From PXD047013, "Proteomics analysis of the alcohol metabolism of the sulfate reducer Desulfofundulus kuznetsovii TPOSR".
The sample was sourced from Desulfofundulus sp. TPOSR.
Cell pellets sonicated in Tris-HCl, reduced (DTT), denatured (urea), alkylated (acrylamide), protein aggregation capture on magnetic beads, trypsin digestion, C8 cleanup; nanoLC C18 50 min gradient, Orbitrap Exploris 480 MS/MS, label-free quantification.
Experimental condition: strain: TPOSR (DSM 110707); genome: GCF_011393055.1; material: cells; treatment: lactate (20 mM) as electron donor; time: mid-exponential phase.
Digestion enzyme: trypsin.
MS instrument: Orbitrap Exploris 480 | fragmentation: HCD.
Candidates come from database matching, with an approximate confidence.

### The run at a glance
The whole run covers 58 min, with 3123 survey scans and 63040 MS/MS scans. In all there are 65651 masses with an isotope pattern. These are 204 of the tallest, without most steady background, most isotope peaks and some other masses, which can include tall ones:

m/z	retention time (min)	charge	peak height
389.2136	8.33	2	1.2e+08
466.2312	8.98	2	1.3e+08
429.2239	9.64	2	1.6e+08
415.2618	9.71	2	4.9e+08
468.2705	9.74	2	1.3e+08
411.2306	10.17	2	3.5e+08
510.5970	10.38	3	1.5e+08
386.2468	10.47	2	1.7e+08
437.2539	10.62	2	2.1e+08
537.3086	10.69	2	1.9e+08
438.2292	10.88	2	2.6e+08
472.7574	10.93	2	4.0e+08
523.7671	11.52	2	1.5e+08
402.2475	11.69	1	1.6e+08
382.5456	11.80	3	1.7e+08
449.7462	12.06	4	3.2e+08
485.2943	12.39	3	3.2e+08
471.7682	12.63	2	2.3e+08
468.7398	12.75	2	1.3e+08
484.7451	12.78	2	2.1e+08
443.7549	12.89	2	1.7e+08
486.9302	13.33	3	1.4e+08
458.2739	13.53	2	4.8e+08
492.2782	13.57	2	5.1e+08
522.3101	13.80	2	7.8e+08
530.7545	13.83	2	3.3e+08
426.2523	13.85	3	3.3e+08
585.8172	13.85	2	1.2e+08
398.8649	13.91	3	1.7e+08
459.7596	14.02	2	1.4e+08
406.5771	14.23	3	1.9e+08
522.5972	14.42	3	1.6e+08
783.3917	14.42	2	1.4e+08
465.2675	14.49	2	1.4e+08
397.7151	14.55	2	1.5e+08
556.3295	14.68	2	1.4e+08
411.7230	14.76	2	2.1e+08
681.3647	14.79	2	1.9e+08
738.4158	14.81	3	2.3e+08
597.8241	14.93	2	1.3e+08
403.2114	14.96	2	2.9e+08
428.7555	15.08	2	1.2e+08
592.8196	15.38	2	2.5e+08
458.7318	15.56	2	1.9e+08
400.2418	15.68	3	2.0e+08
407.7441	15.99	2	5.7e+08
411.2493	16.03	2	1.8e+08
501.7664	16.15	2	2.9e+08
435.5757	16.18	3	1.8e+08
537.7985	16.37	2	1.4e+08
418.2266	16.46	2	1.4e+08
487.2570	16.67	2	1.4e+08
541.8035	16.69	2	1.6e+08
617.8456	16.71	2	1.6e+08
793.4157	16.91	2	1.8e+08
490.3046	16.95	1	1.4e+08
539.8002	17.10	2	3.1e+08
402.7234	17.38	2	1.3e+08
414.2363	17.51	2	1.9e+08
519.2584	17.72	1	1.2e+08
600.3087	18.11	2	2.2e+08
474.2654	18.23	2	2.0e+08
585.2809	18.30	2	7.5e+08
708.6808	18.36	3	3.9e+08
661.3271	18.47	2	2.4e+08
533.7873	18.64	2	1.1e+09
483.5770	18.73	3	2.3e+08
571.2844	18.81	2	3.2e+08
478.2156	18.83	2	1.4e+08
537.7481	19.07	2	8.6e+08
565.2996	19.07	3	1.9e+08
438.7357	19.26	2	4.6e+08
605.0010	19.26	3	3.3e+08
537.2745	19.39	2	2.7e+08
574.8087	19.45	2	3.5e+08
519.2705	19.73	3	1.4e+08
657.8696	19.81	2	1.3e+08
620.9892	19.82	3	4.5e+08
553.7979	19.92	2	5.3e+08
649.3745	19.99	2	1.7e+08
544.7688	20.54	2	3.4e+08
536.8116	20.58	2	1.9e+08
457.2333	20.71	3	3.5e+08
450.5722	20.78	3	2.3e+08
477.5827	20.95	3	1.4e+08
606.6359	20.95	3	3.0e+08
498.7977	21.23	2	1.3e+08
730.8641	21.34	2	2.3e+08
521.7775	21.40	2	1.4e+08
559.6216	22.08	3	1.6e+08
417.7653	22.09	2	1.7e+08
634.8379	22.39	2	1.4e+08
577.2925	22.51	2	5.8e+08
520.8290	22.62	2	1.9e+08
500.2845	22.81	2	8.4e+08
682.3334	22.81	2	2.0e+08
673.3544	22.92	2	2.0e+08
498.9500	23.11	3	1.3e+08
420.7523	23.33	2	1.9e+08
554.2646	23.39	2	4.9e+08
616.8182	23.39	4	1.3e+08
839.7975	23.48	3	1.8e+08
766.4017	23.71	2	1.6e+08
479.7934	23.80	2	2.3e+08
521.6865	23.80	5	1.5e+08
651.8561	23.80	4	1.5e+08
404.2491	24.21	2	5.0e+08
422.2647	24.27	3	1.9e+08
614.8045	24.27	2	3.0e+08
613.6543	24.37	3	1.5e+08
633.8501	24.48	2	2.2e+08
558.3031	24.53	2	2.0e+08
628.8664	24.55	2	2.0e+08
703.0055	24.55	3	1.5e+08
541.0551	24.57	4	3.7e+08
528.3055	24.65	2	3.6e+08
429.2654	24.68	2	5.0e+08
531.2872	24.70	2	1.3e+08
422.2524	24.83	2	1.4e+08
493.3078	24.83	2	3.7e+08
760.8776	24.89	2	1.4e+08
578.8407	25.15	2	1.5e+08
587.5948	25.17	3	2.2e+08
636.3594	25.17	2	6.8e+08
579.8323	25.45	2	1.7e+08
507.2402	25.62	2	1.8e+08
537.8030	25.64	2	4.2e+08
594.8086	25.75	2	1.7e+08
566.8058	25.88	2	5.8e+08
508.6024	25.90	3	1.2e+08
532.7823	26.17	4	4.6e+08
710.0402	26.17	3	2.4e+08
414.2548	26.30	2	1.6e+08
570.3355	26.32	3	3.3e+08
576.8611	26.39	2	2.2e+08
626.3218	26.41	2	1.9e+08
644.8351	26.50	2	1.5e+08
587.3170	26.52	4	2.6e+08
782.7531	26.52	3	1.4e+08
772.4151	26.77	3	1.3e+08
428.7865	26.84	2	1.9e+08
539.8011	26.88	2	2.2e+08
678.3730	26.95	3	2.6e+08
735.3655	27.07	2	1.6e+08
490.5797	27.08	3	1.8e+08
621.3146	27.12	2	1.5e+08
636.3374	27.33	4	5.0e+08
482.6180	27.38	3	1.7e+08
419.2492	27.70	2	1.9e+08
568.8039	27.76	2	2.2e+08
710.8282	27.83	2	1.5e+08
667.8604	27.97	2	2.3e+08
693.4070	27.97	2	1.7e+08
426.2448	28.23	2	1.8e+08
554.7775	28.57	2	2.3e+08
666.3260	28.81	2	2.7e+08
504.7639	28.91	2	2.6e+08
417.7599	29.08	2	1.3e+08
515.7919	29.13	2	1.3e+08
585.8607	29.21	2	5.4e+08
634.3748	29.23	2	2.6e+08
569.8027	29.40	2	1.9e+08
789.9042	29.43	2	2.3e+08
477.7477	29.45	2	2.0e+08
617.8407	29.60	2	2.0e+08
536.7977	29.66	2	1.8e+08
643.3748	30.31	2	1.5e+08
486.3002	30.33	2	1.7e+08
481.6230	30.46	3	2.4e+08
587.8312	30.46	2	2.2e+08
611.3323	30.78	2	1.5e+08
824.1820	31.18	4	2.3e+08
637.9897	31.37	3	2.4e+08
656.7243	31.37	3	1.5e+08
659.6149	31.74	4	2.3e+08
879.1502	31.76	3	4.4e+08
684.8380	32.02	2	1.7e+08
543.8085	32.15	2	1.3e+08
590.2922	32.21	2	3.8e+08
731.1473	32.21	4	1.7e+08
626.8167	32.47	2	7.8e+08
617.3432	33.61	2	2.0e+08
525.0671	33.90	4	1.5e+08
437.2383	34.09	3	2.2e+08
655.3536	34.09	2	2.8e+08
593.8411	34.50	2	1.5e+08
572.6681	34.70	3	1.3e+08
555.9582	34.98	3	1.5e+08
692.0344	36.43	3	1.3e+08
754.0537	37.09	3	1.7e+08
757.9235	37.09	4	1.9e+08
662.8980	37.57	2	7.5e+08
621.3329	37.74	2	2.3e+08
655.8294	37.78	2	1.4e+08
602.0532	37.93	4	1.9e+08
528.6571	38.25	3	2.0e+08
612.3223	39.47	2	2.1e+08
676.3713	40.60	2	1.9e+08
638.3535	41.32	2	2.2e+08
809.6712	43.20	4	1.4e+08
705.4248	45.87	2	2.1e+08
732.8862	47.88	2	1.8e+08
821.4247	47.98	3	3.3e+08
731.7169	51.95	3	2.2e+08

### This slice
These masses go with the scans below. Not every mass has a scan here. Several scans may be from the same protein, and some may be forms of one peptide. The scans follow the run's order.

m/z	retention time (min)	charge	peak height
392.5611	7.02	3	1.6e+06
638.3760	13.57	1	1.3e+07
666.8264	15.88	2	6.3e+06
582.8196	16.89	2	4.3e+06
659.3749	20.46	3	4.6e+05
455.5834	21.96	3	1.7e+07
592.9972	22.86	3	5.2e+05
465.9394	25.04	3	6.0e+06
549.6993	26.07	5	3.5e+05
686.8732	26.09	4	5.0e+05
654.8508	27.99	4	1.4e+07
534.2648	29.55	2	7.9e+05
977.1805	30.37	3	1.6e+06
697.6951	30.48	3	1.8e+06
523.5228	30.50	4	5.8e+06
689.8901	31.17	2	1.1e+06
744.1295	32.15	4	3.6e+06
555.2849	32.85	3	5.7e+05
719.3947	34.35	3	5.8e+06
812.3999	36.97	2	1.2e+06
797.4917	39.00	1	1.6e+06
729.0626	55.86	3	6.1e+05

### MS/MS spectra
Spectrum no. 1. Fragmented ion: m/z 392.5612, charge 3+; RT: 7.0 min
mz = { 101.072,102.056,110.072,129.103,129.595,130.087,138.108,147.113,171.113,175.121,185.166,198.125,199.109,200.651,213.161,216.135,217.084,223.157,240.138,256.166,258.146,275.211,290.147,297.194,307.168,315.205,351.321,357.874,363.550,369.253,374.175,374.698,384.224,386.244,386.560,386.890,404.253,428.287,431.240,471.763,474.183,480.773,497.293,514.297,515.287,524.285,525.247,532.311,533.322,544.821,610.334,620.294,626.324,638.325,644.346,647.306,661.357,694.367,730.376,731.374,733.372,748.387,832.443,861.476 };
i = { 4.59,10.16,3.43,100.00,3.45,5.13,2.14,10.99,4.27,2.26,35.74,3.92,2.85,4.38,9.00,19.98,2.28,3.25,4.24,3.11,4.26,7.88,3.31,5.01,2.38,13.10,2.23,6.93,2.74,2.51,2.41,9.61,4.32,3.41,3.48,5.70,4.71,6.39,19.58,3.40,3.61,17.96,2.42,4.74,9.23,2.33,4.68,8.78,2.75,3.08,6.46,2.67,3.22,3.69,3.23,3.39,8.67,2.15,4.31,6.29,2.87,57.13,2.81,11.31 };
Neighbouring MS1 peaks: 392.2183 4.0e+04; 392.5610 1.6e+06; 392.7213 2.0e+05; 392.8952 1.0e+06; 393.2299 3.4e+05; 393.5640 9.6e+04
Fragment matches:
  101.072 Q immonium
  102.056 E immonium
  129.103 y1-H2O
  129.595 y2-NH3^2
  130.087 y1-NH3
  138.108 y2^2
  147.113 y1
  185.166 int(VI-CO)
  198.125 b2-H2O
  199.109 b2-NH3
  213.161 int(VI)
  216.135 b2
  217.084 int(SE)
  258.146 y4-NH3^2
  275.211 y2
  297.194 b3-H2O
  315.205 b3
  363.550 y9^3
  374.698 y6^2
  386.244 y3-H2O
  386.560 parent-H2O^3
  386.890 parent-NH3^3
  404.253 y3
  428.287 b4
  431.240 y7^2
  471.763 y8-H2O^2
  474.183 int(SEQE)
  480.773 y8^2
  514.297 y4-H2O
  515.287 b9^2
  532.311 y4
  544.821 y9^2
  661.357 y5
  730.376 y6-H2O
  748.387 y6
  861.476 y7
Proposed sequence: SKVISEQEKK
Certainty: 99%
Protein: ATP-dependent zinc metalloprotease FtsH (ftsH, A0A1M6DXY9, Desulfofundulus thermosubterraneus)

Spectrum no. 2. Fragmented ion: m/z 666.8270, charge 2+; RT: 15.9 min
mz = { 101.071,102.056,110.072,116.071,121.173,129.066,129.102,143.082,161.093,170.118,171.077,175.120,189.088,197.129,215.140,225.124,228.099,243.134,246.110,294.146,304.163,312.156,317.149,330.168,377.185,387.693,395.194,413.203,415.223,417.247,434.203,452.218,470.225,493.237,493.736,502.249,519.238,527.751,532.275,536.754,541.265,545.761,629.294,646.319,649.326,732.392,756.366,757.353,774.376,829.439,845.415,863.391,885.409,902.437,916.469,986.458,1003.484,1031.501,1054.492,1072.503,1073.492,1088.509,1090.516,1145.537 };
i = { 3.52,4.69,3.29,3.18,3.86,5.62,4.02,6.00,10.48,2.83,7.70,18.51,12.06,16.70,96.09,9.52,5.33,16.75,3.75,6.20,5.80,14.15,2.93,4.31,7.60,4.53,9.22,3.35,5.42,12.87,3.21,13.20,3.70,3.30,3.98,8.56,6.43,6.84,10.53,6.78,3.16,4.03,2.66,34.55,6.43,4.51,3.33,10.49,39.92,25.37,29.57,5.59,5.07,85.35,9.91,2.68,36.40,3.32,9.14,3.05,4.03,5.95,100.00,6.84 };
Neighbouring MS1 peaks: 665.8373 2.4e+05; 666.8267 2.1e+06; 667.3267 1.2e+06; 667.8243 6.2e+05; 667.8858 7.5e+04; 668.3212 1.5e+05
Fragment matches:
  101.071 Q immonium
  102.056 a1
  129.066 int(GA)
  161.093 int(ST-CO)
  171.077 int(ST-H2O)
  175.120 y1
  189.088 int(ST)
  215.140 a2
  225.124 b2-H2O
  228.099 int(STG-H2O)
  243.134 b2
  246.110 int(STG)
  304.163 y2
  312.156 b3-H2O
  317.149 int(STGA)
  330.168 b3
  387.693 y6^2
  413.203 b4-H2O
  417.247 y3
  470.225 b5-H2O
  493.237 y9-H2O^2
  493.736 y9-NH3^2
  502.249 y9^2
  532.275 y4
  536.754 y10-H2O^2
  541.265 b6-H2O
  545.761 y10^2
  629.294 y5-NH3
  646.319 y5
  756.366 y6-H2O
  757.353 y6-NH3
  774.376 y6
  845.415 y7
  885.409 y8-NH3
  902.437 y8
  986.458 y9-NH3
  1003.484 y9
  1072.503 y10-H2O
  1073.492 y10-NH3
  1090.516 y10
Proposed sequence: EISTGAQNDLER
Certainty: 99%
Protein: ATP-dependent zinc metalloprotease FtsH (ftsH, A0A1M6DXY9, Desulfofundulus thermosubterraneus)

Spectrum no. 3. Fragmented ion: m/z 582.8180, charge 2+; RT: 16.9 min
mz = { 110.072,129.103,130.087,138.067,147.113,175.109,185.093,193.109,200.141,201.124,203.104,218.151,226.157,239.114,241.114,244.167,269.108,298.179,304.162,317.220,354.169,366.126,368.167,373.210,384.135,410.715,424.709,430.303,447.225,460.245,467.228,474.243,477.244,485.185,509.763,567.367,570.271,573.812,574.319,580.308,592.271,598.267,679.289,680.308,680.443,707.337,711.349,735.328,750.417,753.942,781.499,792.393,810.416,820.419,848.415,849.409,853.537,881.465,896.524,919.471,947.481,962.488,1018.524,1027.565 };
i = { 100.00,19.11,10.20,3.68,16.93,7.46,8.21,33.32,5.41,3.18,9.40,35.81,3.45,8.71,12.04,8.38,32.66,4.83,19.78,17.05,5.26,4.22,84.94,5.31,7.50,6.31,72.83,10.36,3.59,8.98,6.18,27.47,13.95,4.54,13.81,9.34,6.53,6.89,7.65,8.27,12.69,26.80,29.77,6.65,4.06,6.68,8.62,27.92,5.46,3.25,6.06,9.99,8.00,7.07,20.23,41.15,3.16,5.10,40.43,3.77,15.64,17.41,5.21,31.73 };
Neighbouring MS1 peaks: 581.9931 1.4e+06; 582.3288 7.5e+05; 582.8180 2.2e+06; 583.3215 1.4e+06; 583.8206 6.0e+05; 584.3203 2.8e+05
Fragment matches:
  110.072 H immonium
  129.103 y1-H2O
  130.087 y1-NH3
  147.113 y1
  200.141 y2-H2O
  201.124 y2-NH3
  218.151 y2
  241.114 a2
  269.108 b2
  317.220 y3
  366.126 b3-H2O
  368.167 b6^2
  384.135 b3
  424.709 b7^2
  430.303 y4
  467.228 int(DTLH)
  474.243 b8^2
  485.185 b4
  509.763 b9^2
  567.367 y5
  570.271 a5
  573.812 parent-H2O^2
  574.319 parent-H2O^2 iso1
  598.267 b5
  680.443 y6
  707.337 a6
  735.328 b6
  781.499 y7
  820.419 a7
  848.415 b7
  896.524 y8
  947.481 b8
  1018.524 b9
  1027.565 y9
Proposed sequence: HMDTLHLVAK
Certainty: 99%
Protein: ATP-dependent zinc metalloprotease FtsH (ftsH, A0A1M6DXY9, Desulfofundulus thermosubterraneus)

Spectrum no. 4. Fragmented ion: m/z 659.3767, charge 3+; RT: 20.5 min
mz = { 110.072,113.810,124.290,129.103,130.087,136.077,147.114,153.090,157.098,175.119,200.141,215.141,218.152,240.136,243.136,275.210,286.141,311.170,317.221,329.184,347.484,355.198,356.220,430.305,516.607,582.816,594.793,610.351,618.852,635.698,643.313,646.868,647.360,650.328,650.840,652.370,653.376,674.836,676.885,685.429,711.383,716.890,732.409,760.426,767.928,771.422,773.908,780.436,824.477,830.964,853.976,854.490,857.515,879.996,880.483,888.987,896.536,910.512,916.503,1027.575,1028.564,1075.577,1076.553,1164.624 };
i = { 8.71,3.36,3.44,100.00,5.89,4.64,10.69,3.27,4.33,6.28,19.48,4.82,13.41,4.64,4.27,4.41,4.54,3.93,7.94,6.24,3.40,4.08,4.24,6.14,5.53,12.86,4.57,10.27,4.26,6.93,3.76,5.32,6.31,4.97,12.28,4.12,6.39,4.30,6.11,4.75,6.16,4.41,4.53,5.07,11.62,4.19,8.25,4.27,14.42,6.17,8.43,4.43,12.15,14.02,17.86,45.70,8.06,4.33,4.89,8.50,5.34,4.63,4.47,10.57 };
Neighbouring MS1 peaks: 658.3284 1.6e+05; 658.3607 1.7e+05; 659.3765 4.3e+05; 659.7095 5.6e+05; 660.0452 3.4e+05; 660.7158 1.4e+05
Relative to scan 3, this peptide measures about 811.49 Da heavier. Shared peaks include scan 3's y1, y2, y3, y4, y8 and y9. Moved by the same mass, divided by the ion's charge: that scan's b6^2 to 773.908 (b13^2 here), b8^2 to 879.996 (b15^2 here).
Fragment matches:
  110.072 H immonium
  129.103 y1-H2O
  130.087 y1-NH3
  147.114 y1
  200.141 b2
  215.141 int(TL)
  218.152 y2
  243.136 int(EL)
  311.170 b3-H2O
  317.221 y3
  329.184 b3
  356.220 int(ELL)
  430.305 y4
  582.816 y10^2
  635.698 y16^3
  646.868 y11^2
  653.376 parent-H2O^3
  711.383 y12^2
  767.928 y13^2
  773.908 b13^2
  824.477 y14^2
  879.996 b15^2
  880.483 y15-NH3^2
  888.987 y15^2
  896.536 y8
  1027.575 y9
  1164.624 y10
Proposed sequence: AKELLEKHMDTLHLVAK
Certainty: 99%
Protein: ATP-dependent zinc metalloprotease FtsH (ftsH, A0A1M6DXY9, Desulfofundulus thermosubterraneus)

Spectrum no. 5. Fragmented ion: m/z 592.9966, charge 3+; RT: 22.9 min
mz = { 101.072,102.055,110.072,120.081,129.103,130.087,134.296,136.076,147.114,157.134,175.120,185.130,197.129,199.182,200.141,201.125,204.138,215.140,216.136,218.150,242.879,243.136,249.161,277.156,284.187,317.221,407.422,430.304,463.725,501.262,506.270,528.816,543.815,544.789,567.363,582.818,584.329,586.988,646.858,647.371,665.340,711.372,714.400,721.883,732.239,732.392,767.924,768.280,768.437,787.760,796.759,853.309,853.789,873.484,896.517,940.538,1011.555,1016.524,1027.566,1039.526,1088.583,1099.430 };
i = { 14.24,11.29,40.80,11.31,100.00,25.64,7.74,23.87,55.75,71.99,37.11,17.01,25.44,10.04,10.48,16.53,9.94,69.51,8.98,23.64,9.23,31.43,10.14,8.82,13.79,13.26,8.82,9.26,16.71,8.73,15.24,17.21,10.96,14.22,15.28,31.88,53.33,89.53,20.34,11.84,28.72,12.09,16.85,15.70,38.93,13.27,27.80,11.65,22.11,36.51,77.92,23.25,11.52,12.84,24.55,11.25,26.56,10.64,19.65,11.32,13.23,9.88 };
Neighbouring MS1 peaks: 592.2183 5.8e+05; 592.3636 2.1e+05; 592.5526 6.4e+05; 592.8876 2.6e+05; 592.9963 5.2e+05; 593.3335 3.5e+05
Against scan 4, this peptide measures about 199.14 Da lighter. Recurring here: that scan's y3, y4, y8, y9, y10^2, y11^2, y12^2 and y13^2.
Fragment matches:
  102.055 a1
  110.072 H immonium
  129.103 y1-H2O
  130.087 y1-NH3
  147.114 y1
  200.141 y2-H2O
  201.125 y2-NH3
  215.140 a2
  218.150 y2
  243.136 b2
  284.187 y5^2
  317.221 y3
  430.304 y4
  567.363 y5
  582.818 y10^2
  586.988 parent-H2O^3
  646.858 y11^2
  665.340 b11-H2O^2
  711.372 y12^2
  721.883 b12-H2O^2
  732.392 b6-H2O
  767.924 y13^2
  896.517 y8
  1027.566 y9
Proposed sequence: ELLEKHMDTLHLVAK
Certainty: 99%
Protein: ATP-dependent zinc metalloprotease FtsH (ftsH, A0A1M6DXY9, Desulfofundulus thermosubterraneus)

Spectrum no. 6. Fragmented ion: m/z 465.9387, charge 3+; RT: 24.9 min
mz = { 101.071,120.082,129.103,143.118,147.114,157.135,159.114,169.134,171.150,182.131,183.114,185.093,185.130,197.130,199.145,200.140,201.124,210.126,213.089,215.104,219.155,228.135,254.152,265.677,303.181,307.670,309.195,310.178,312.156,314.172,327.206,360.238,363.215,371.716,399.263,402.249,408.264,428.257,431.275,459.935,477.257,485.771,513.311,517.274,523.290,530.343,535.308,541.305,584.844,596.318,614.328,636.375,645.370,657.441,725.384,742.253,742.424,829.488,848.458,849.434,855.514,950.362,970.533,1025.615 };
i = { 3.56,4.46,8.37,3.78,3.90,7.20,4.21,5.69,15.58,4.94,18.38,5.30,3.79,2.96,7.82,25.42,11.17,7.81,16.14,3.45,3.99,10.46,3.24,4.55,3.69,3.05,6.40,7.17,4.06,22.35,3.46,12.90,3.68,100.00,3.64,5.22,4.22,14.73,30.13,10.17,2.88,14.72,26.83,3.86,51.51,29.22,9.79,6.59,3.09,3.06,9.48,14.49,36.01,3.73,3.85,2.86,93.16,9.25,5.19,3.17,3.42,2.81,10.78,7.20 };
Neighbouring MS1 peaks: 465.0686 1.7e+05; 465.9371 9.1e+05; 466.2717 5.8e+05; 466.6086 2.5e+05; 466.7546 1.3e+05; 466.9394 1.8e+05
Fragment matches:
  101.071 a1
  129.103 y1-H2O
  147.114 y1
  171.150 int(VV-CO)
  185.093 int(PD-CO)
  199.145 int(VV)
  200.140 a2
  210.126 b2-H2O
  213.089 int(PD)
  215.104 int(VD)
  228.135 b2
  265.677 y5^2
  309.195 b3-H2O
  310.178 b3-NH3
  312.156 int(PDV)
  314.172 int(VVD)
  327.206 b3
  360.238 y3
  371.716 y7^2
  408.264 b4-H2O
  428.257 y8^2
  431.275 y4
  459.935 parent-H2O^3
  477.257 y9-NH3^2
  485.771 y9^2
  513.311 y5-NH3
  523.290 b5-H2O
  530.343 y5
  535.308 y10^2
  541.305 b5
  584.844 y11^2
  596.318 int(PDVAGR)
  636.375 b6-H2O
  645.370 y6
  742.424 y7
  848.458 b8-H2O
  849.434 b8-NH3
  855.514 y8
  970.533 y9
Proposed sequence: QVVVDIPDVAGRK
Certainty: 99%
Protein: ATP-dependent zinc metalloprotease FtsH (ftsH, A0A1M6DXY9, Desulfofundulus thermosubterraneus)

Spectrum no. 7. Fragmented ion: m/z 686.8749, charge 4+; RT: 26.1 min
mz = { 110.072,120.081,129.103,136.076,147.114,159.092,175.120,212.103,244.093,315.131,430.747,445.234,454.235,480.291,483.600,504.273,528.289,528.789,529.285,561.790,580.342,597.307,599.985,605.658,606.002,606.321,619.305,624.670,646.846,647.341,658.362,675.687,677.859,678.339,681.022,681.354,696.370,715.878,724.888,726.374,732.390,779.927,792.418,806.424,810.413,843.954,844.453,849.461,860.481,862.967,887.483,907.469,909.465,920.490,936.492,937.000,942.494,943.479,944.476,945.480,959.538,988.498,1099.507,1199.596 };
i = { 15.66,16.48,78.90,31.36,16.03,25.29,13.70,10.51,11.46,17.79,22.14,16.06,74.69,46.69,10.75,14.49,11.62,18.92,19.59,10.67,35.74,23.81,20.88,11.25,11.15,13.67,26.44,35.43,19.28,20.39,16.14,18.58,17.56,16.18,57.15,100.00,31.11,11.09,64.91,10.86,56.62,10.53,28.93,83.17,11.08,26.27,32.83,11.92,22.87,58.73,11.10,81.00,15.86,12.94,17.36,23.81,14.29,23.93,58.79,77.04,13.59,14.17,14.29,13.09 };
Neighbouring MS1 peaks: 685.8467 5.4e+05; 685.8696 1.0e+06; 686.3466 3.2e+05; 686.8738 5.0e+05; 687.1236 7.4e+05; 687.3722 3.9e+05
Fragment matches:
  110.072 H immonium
  129.103 y1-H2O
  136.076 Y immonium
  147.114 y1
  445.234 y8-H2O^2
  454.235 y8^2
  480.291 y4
  483.600 b14^3
  561.790 b10^2
  597.307 b11^2
  606.321 y17^3
  646.846 b12^2
  696.370 y6
  715.878 b14-H2O^2
  724.888 b14^2
  806.424 b15^2
  810.413 y7
  862.967 b16^2
  907.469 y8
Proposed sequence: KLVSYHEAGHAVVGYLLPNTDPVHK
Certainty: 99%
Protein: ATP-dependent zinc metalloprotease FtsH (ftsH, A0A1M6DXY9, Desulfofundulus thermosubterraneus)

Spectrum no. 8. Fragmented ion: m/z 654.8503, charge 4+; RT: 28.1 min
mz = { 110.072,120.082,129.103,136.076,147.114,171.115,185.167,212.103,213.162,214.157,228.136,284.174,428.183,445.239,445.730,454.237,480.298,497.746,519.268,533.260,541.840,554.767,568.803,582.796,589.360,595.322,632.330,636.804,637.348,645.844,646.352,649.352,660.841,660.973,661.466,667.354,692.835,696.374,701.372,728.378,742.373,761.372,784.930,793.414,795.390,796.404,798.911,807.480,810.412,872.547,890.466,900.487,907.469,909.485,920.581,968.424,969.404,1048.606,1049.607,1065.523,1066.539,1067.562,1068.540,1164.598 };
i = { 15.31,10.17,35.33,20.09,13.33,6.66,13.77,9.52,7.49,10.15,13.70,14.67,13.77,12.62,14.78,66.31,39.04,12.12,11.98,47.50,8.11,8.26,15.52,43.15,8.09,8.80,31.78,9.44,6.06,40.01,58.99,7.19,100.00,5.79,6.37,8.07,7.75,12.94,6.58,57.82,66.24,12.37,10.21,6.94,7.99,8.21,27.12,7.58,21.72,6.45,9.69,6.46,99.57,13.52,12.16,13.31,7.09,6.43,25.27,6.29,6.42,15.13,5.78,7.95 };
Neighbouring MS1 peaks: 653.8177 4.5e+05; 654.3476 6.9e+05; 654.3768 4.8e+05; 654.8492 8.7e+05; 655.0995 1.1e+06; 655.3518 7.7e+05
Compared with scan 7, this peptide measures about 128.10 Da lighter. Recurring here: that scan's y1, y4, y6, y7, y8 and y8^2. Moved by the same mass, divided by the ion's charge: scan 7's b10^2 to 497.746 (b9^2 here), b11^2 to 533.260 (b10^2 here), b12^2 to 582.796 (b11^2 here), b14^2 to 660.841 (b13^2 here), b15^2 to 742.373 (b14^2 here).
Fragment matches:
  110.072 H immonium
  129.103 y1-H2O
  136.076 Y immonium
  147.114 y1
  171.115 int(AV)
  185.167 a2
  212.103 int(PN)
  213.162 b2
  284.174 y2
  428.183 int(PNTD)
  445.239 b4-H2O
  445.730 y8-NH3^2
  454.237 y8^2
  480.298 y4
  497.746 b9^2
  533.260 b10^2
  582.796 b11^2
  595.322 y5
  632.330 b12^2
  660.841 b13^2
  696.374 y6
  742.373 b14^2
  798.911 b15^2
  810.412 y7
  900.487 y17-NH3^2
  907.469 y8
  1065.523 b10
  1068.540 y20-H2O^2
  1164.598 b11
Proposed sequence: LVSYHEAGHAVVGYLLPNTDPVHK
Certainty: 99%
Protein: ATP-dependent zinc metalloprotease FtsH (ftsH, A0A1M6DXY9, Desulfofundulus thermosubterraneus)

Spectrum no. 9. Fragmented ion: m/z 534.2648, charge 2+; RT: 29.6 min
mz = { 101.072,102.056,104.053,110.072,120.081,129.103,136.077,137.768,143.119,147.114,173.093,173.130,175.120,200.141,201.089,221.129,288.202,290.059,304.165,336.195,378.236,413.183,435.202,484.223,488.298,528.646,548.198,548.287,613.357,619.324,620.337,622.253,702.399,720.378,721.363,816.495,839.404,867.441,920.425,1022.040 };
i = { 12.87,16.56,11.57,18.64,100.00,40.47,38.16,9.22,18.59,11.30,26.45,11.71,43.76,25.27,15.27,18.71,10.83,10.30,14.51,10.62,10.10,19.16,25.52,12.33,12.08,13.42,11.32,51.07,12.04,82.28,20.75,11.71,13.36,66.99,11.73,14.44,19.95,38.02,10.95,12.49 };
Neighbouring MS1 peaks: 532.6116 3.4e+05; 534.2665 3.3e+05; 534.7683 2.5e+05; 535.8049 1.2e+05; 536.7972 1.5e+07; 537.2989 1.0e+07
Fragment matches:
  102.056 a1
  104.053 M immonium
  120.081 F immonium
  173.093 a2
  175.120 y1
  201.089 b2
  304.165 y2
  435.202 y3
  548.287 y4
  619.324 y5
  720.378 y6
  867.441 y7
Proposed sequence: EAFTALMER
Certainty: 99%
Protein: EcsC protein family protein (SAMN02745219_03442, A0A1M6MHT5, Desulfofundulus thermosubterraneus)

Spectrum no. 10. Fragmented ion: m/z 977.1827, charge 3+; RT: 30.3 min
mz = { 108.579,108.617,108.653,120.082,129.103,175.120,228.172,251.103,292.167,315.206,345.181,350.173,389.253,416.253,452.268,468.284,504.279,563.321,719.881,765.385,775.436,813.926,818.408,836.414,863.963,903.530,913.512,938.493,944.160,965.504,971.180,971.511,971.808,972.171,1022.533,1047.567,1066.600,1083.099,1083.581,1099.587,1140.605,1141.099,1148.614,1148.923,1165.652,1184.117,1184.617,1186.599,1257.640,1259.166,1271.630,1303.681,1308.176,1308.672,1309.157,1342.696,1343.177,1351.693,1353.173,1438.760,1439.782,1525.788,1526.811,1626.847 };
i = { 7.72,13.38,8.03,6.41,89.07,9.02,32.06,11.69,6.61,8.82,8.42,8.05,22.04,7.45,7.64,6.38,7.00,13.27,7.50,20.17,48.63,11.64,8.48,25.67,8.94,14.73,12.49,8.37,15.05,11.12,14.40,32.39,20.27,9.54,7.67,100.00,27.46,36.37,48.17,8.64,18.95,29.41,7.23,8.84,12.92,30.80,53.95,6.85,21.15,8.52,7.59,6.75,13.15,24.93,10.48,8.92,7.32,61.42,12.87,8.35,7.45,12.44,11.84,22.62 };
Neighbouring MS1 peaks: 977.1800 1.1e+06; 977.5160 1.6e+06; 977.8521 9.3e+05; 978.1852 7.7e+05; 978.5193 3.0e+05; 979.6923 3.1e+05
Fragment matches:
  120.082 F immonium
  175.120 y1
  228.172 b2
  292.167 int(YK)
  315.206 b3
  389.253 y3
  416.253 b4
  452.268 y8^2
  468.284 int(PGTLV)
  504.279 y4
  563.321 b5
  719.881 y13^2
  765.385 b7
  775.436 y7
  813.926 y15^2
  818.408 b17^2
  836.414 b8
  903.530 y8
  944.160 y27^3
  971.180 parent-H2O^3
  971.511 parent-NH3^3
  1047.567 y20^2
  1066.600 y9
  1140.605 y22^2
  1141.099 y22^2 iso1
  1148.614 y10-NH3
  1165.652 y10
  1184.117 y23^2
  1184.617 y23^2 iso1
  1186.599 b12-H2O
  1257.640 y24^2
  1303.681 b13
  1308.176 y25^2
  1308.672 y25^2 iso1
  1342.696 y26-H2O^2
  1343.177 y26-NH3^2
  1351.693 y26^2
  1438.760 y13
  1525.788 y14
  1626.847 y15
Proposed sequence: VKSTFSDAPGTLVTSSGEVYKGTIDITR
Certainty: 99%
Protein: Aspartokinase (SAMN02745219_00325, A0A1M6B6H7, Desulfofundulus thermosubterraneus)

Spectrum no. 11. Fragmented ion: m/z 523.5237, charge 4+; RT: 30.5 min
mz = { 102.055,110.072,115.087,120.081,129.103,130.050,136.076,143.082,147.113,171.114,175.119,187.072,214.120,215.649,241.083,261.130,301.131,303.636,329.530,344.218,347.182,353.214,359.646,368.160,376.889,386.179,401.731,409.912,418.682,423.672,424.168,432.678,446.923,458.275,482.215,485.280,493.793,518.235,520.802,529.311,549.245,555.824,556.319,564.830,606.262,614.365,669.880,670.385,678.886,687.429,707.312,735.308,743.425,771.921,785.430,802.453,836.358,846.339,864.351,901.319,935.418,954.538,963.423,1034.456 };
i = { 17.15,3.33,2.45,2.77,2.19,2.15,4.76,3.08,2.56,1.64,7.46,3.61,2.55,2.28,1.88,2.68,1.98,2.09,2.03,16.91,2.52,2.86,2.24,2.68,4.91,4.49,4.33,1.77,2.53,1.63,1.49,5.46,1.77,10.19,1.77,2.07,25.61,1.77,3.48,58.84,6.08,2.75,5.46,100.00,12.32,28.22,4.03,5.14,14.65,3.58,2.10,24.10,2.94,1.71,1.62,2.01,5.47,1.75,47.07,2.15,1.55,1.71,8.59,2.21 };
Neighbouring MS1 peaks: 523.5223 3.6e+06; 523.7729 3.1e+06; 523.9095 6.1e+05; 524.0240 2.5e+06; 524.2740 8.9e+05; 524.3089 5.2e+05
Fragment matches:
  102.055 E immonium
  115.087 int(AA-CO)
  136.076 Y immonium
  143.082 int(AA)
  171.114 int(VA)
  175.119 y1
  187.072 int(GE)
  214.120 int(AAA)
  215.649 y3^2
  303.636 b5^2
  329.530 y8^3
  344.218 y5^2
  353.214 y9^3
  359.646 b6-NH3^2
  368.160 b6^2
  376.889 y10^3
  386.179 b3
  401.731 y6^2
  409.912 y11^3
  423.672 b7-H2O^2
  424.168 b7-NH3^2
  432.678 b7^2
  458.275 y7^2
  482.215 b8^2
  485.280 y8-NH3^2
  493.793 y8^2
  520.802 y9-NH3^2
  529.311 y9^2
  549.245 b4
  555.824 y10-H2O^2
  556.319 y10-NH3^2
  564.830 y10^2
  606.262 b5
  614.365 y11^2
  669.880 y12-H2O^2
  670.385 y12-H2O^2 iso1
  678.886 y12^2
  687.429 y5
  707.312 a6
  735.308 b6
  771.921 y14^2
  785.430 y6-NH3
  802.453 y6
  836.358 a7
  846.339 b7-H2O
  864.351 b7
  963.423 b8
  1034.456 b9
Proposed sequence: DRNYGEEVAAAIDKEVRR
Certainty: 99%
Protein: ATP-dependent zinc metalloprotease FtsH (ftsH, A0A1M6DXY9, Desulfofundulus thermosubterraneus)

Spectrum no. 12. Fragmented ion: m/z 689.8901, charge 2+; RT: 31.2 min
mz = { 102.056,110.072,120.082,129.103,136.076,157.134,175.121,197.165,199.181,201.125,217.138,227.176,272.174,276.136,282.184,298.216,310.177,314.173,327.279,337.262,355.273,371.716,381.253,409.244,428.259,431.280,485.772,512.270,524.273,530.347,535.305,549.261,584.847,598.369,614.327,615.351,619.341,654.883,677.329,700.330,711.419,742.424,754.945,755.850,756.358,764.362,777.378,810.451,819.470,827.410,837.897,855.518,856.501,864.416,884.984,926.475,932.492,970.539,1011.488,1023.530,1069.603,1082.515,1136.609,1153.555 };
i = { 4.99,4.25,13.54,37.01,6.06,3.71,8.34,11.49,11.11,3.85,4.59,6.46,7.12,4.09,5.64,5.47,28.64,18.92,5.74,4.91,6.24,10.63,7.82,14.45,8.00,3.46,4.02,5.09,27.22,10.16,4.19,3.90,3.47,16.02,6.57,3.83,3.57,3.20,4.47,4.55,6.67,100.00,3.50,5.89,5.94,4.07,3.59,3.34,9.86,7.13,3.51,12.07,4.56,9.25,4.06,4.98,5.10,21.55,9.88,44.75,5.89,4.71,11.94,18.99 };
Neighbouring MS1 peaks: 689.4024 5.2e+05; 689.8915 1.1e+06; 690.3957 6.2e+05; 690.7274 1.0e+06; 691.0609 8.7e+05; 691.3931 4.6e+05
Relative to scan 6, this peptide measures about 17.03 Da lighter. Recurring here: that scan's y7, y7^2, y8, y8^2, y9, y9^2, y10^2 and y11^2. Shifted by that mass: that scan's b3 to 310.177, b5 to 524.273.
Fragment matches:
  129.103 y1-H2O
  282.184 a3
  298.216 int(VVV)
  310.177 b3
  314.173 int(VVD)
  371.716 y7^2
  381.253 a4
  409.244 b4
  428.259 y8^2
  431.280 y4
  485.772 y9^2
  524.273 b5
  530.347 y5
  535.305 y10^2
  584.847 y11^2
  619.341 b6-H2O
  742.424 y7
  855.518 y8
  970.539 y9
  1069.603 y10
Proposed sequence: [Gln->pyro-Glu]-QVVVDIPDVAGRK
Certainty: 99%
Protein: ATP-dependent zinc metalloprotease FtsH (ftsH, A0A1M6DXY9, Desulfofundulus thermosubterraneus)
Another precursor seems to contribute: KILPVAVFGYDR/2 at m/z 689.40, with y1 175.121, b3 355.273, y7 827.410, y8 926.475, y9 1023.530, y10 1136.609

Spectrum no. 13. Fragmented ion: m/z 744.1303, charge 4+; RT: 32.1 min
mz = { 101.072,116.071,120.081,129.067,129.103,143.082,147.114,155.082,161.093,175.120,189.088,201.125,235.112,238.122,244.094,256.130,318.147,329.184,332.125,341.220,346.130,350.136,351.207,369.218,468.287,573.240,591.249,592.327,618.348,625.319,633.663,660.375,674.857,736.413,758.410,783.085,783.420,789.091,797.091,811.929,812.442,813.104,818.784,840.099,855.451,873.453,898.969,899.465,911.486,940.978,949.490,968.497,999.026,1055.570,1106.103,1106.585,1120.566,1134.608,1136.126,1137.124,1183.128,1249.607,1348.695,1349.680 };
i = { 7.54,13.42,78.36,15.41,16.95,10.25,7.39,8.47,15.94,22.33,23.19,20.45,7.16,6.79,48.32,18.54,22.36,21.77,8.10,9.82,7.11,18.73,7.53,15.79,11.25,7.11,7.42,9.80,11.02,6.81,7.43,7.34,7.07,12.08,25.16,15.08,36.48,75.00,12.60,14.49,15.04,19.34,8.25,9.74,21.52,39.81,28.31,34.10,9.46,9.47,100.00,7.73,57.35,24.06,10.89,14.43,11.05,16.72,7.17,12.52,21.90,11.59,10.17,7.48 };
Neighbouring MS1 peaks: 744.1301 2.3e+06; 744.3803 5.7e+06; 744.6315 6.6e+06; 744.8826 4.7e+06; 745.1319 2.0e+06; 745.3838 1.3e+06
Fragment matches:
  120.081 F immonium
  155.082 int(PG)
  161.093 a2
  175.120 y1
  189.088 b2
  201.125 int(VT)
  235.112 int(FS)
  238.122 int(PGT-H2O)
  256.130 int(PGT)
  318.147 b3-H2O
  332.125 int(FSD-H2O)
  350.136 int(FSD)
  369.218 int(PGTL)
  468.287 int(PGTLV)
  591.249 b6-H2O
  660.375 y5
  783.420 y13^2
  789.091 y22^3
  811.929 y14^2
  855.451 y15^2
  898.969 y16^2
  899.465 y16^2 iso1
  940.978 y17-NH3^2
  949.490 y17^2
  999.026 y18^2
  1055.570 y19^2
  1106.103 y20^2
  1134.608 y21^2
  1183.128 y22^2
Proposed sequence: STFSDAPGTLVTSSGEVYKGTIDITRDR
Certainty: 90%
Protein: Aspartokinase (SAMN02745219_00325, A0A1M6B6H7, Desulfofundulus thermosubterraneus)

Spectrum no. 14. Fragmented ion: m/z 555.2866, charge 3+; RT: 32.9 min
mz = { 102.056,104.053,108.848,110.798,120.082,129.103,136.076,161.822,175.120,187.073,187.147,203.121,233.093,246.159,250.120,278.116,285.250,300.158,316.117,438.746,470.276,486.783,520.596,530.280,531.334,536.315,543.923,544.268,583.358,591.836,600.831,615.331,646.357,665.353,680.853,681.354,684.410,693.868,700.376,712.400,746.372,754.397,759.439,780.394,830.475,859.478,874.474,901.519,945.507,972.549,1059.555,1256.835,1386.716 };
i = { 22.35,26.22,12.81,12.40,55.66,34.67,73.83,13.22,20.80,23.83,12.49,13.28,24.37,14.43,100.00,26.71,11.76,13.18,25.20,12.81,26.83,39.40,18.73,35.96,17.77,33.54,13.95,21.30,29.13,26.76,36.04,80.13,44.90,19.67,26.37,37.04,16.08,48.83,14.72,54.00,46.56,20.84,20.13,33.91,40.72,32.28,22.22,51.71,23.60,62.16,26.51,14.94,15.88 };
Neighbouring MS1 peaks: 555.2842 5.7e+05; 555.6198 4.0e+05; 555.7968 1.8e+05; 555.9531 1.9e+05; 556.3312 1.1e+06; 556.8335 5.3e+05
Fragment matches:
  102.056 E immonium
  136.076 Y immonium
  175.120 y1
  187.073 int(GE)
  250.120 a2
  278.116 b2
  300.158 int(EVA)
  316.117 int(GEE)
  486.783 y9^2
  531.334 y4
  536.315 y10^2
  591.836 y11-H2O^2
  600.831 y11^2
  646.357 y5
  665.353 y12^2
  693.868 y13^2
  759.439 y6
  830.475 y7
  901.519 y8
  972.549 y9
  1386.716 y13
Proposed sequence: NYGEEVAAAIDKEVR
Certainty: 99%
Protein: ATP-dependent zinc metalloprotease FtsH (ftsH, A0A1M6DXY9, Desulfofundulus thermosubterraneus)

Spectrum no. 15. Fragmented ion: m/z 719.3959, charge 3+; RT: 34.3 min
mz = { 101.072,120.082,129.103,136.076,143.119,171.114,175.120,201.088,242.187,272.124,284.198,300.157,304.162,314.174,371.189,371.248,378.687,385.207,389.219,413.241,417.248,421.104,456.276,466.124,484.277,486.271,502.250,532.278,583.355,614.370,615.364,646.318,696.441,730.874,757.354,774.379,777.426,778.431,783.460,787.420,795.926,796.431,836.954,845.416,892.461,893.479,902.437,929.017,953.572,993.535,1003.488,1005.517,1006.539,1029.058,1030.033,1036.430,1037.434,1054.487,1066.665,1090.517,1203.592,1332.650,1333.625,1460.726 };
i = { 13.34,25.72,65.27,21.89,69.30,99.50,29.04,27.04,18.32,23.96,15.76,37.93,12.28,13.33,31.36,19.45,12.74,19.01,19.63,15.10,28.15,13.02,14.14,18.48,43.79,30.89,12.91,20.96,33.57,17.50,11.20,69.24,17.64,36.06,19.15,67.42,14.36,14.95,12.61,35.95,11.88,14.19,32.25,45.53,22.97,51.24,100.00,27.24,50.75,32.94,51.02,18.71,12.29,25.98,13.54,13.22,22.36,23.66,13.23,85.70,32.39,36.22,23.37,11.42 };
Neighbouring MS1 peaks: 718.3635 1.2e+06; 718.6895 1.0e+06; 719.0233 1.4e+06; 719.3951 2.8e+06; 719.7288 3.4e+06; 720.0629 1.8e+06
Against scan 2, this peptide measures about 823.53 Da heavier. Recurring here: that scan's y4, y5, y6, y7, y8, y9, y9^2 and y10. Moved by the same mass: that scan's b2 to 1066.665 (b10 here).
Fragment matches:
  101.072 Q immonium
  143.119 a2
  171.114 b2
  175.120 y1
  201.088 int(AE)
  242.187 int(LK)
  272.124 int(AEA)
  284.198 int(ALV)
  300.157 b3
  304.162 y2
  314.174 int(EAL)
  371.189 b4
  378.687 y6-H2O^2
  413.241 int(EALV)
  417.248 y3
  484.277 b5
  502.250 y9^2
  532.278 y4
  583.355 b6
  646.318 y5
  696.441 b7
  730.874 y13^2
  757.354 y6-NH3
  774.379 y6
  787.420 y14^2
  836.954 y15^2
  845.416 y7
  893.479 y16^2
  902.437 y8
  929.017 y17^2
  953.572 b9
  993.535 y18^2
  1003.488 y9
  1029.058 y19^2
  1066.665 b10
  1090.517 y10
  1203.592 y11
  1332.650 y12
  1460.726 y13
Proposed sequence: VAEALVLKEISTGAQNDLER
Certainty: 99%
Protein: ATP-dependent zinc metalloprotease FtsH (ftsH, A0A1M6DXY9, Desulfofundulus thermosubterraneus)

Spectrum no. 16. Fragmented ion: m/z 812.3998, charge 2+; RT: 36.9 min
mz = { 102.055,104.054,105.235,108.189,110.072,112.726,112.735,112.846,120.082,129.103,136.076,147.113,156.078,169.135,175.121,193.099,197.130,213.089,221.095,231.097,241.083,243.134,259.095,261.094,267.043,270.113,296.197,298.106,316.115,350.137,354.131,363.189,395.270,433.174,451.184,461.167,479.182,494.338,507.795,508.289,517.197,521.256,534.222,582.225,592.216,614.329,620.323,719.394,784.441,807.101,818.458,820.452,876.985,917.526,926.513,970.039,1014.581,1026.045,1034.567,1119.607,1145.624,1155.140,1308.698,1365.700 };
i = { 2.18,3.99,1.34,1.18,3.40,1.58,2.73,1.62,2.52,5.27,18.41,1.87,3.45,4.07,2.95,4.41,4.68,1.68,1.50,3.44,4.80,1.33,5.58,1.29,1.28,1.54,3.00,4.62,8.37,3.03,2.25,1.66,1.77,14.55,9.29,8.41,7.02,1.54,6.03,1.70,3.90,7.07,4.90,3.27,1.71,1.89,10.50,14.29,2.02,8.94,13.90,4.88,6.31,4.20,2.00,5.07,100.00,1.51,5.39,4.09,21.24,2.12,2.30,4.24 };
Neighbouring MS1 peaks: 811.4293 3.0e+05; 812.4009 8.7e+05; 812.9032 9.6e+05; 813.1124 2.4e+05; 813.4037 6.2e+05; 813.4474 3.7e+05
Fragment matches:
  102.055 a1
  104.054 M immonium
  136.076 Y immonium
  169.135 int(PV-CO)
  175.121 y1
  193.099 int(GY-CO)
  197.130 int(PV)
  221.095 int(GY)
  231.097 a2
  241.083 b2-H2O
  259.095 b2
  296.197 int(PVV)
  298.106 b3-H2O
  316.115 b3
  350.137 int(EGY)
  363.189 y3
  395.270 int(PVVV)
  451.184 a4
  461.167 b4-H2O
  479.182 b4
  494.338 int(PVVVV)
  507.795 y10^2
  521.256 y5
  592.216 b5-H2O
  620.323 y6
  719.394 y7
  818.458 y8
  917.526 y9
  1014.581 y10
  1145.624 y11
  1308.698 y12
  1365.700 y13
Proposed sequence: EEGYMPVVVVSAMGR
Certainty: 99%
Protein: Aspartokinase (SAMN02745219_00325, A0A1M6B6H7, Desulfofundulus thermosubterraneus)

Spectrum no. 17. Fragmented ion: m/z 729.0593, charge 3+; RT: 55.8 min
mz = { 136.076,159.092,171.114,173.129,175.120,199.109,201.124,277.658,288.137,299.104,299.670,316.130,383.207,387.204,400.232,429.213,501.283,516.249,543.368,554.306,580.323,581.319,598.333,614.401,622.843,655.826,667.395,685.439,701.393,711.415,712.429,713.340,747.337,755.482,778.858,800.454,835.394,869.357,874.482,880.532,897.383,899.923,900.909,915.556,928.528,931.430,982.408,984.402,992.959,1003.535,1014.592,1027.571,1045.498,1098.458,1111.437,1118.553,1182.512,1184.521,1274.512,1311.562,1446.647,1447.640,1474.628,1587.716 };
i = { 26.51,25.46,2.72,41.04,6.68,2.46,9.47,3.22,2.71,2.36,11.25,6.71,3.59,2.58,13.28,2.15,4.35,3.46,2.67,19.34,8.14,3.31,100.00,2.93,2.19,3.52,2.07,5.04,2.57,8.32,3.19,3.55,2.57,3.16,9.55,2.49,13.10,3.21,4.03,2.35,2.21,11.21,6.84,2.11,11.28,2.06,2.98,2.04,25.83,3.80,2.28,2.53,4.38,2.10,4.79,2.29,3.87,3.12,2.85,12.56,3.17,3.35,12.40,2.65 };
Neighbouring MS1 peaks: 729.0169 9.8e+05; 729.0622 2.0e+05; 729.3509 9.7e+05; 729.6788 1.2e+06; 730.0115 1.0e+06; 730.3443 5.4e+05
Fragment matches:
  171.114 a2
  175.120 y1
  199.109 b2
  543.368 y5
  614.401 y6
  685.439 y7
  711.415 y14-NH3^2
  747.337 b8
  928.528 y9
  1045.498 b11
Proposed sequence: TPGFTGADLANLVNEAALLAAR
Certainty: 90%
Protein: ATP-dependent zinc metalloprotease FtsH (ftsH, A0A1M6DXY9, Desulfofundulus thermosubterraneus)

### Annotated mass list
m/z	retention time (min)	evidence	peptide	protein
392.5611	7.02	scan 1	SKVISEQEKK	ftsH
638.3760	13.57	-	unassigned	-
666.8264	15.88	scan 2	EISTGAQNDLER	ftsH
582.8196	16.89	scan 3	HMDTLHLVAK	ftsH
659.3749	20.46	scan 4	AKELLEKHMDTLHLVAK	ftsH
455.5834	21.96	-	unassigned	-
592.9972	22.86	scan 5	ELLEKHMDTLHLVAK	ftsH
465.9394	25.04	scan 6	QVVVDIPDVAGRK	ftsH
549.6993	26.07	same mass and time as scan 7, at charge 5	KLVSYHEAGHAVVGYLLPNTDPVHK	ftsH
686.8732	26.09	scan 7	KLVSYHEAGHAVVGYLLPNTDPVHK	ftsH
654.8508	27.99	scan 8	LVSYHEAGHAVVGYLLPNTDPVHK	ftsH
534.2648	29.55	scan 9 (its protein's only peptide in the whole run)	EAFTALMER	EcsC protein family protein (A0A1M6MHT5) (rests on one peptide)
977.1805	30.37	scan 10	VKSTFSDAPGTLVTSSGEVYKGTIDITR	Aspartokinase (A0A1M6B6H7)
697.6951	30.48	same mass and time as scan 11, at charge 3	DRNYGEEVAAAIDKEVRR	ftsH
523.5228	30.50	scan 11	DRNYGEEVAAAIDKEVRR	ftsH
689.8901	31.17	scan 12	[Gln->pyro-Glu]-QVVVDIPDVAGRK	ftsH
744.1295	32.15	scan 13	STFSDAPGTLVTSSGEVYKGTIDITRDR	Aspartokinase (A0A1M6B6H7)
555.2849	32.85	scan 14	NYGEEVAAAIDKEVR	ftsH
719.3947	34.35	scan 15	VAEALVLKEISTGAQNDLER	ftsH
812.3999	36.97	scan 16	EEGYMPVVVVSAMGR	Aspartokinase (A0A1M6B6H7)
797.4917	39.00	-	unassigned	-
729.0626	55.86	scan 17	TPGFTGADLANLVNEAALLAAR	ftsH

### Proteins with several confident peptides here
- Scans 1, 2, 3, 4, 5, 6, 7, 8, 11, 12, 14, 15 and 17: 12 peptides of ATP-dependent zinc metalloprotease FtsH (ftsH, A0A1M6DXY9, Desulfofundulus thermosubterraneus). These scans cover residues 323-335, 360-381, 407-440, 481-500, 539-556 and 565-581 of its 610 residues.
- Scans 10, 13 and 16: 3 peptides of Aspartokinase (SAMN02745219_00325, A0A1M6B6H7, Desulfofundulus thermosubterraneus). These scans cover residues 31-45 and 233-262 of its 409 residues.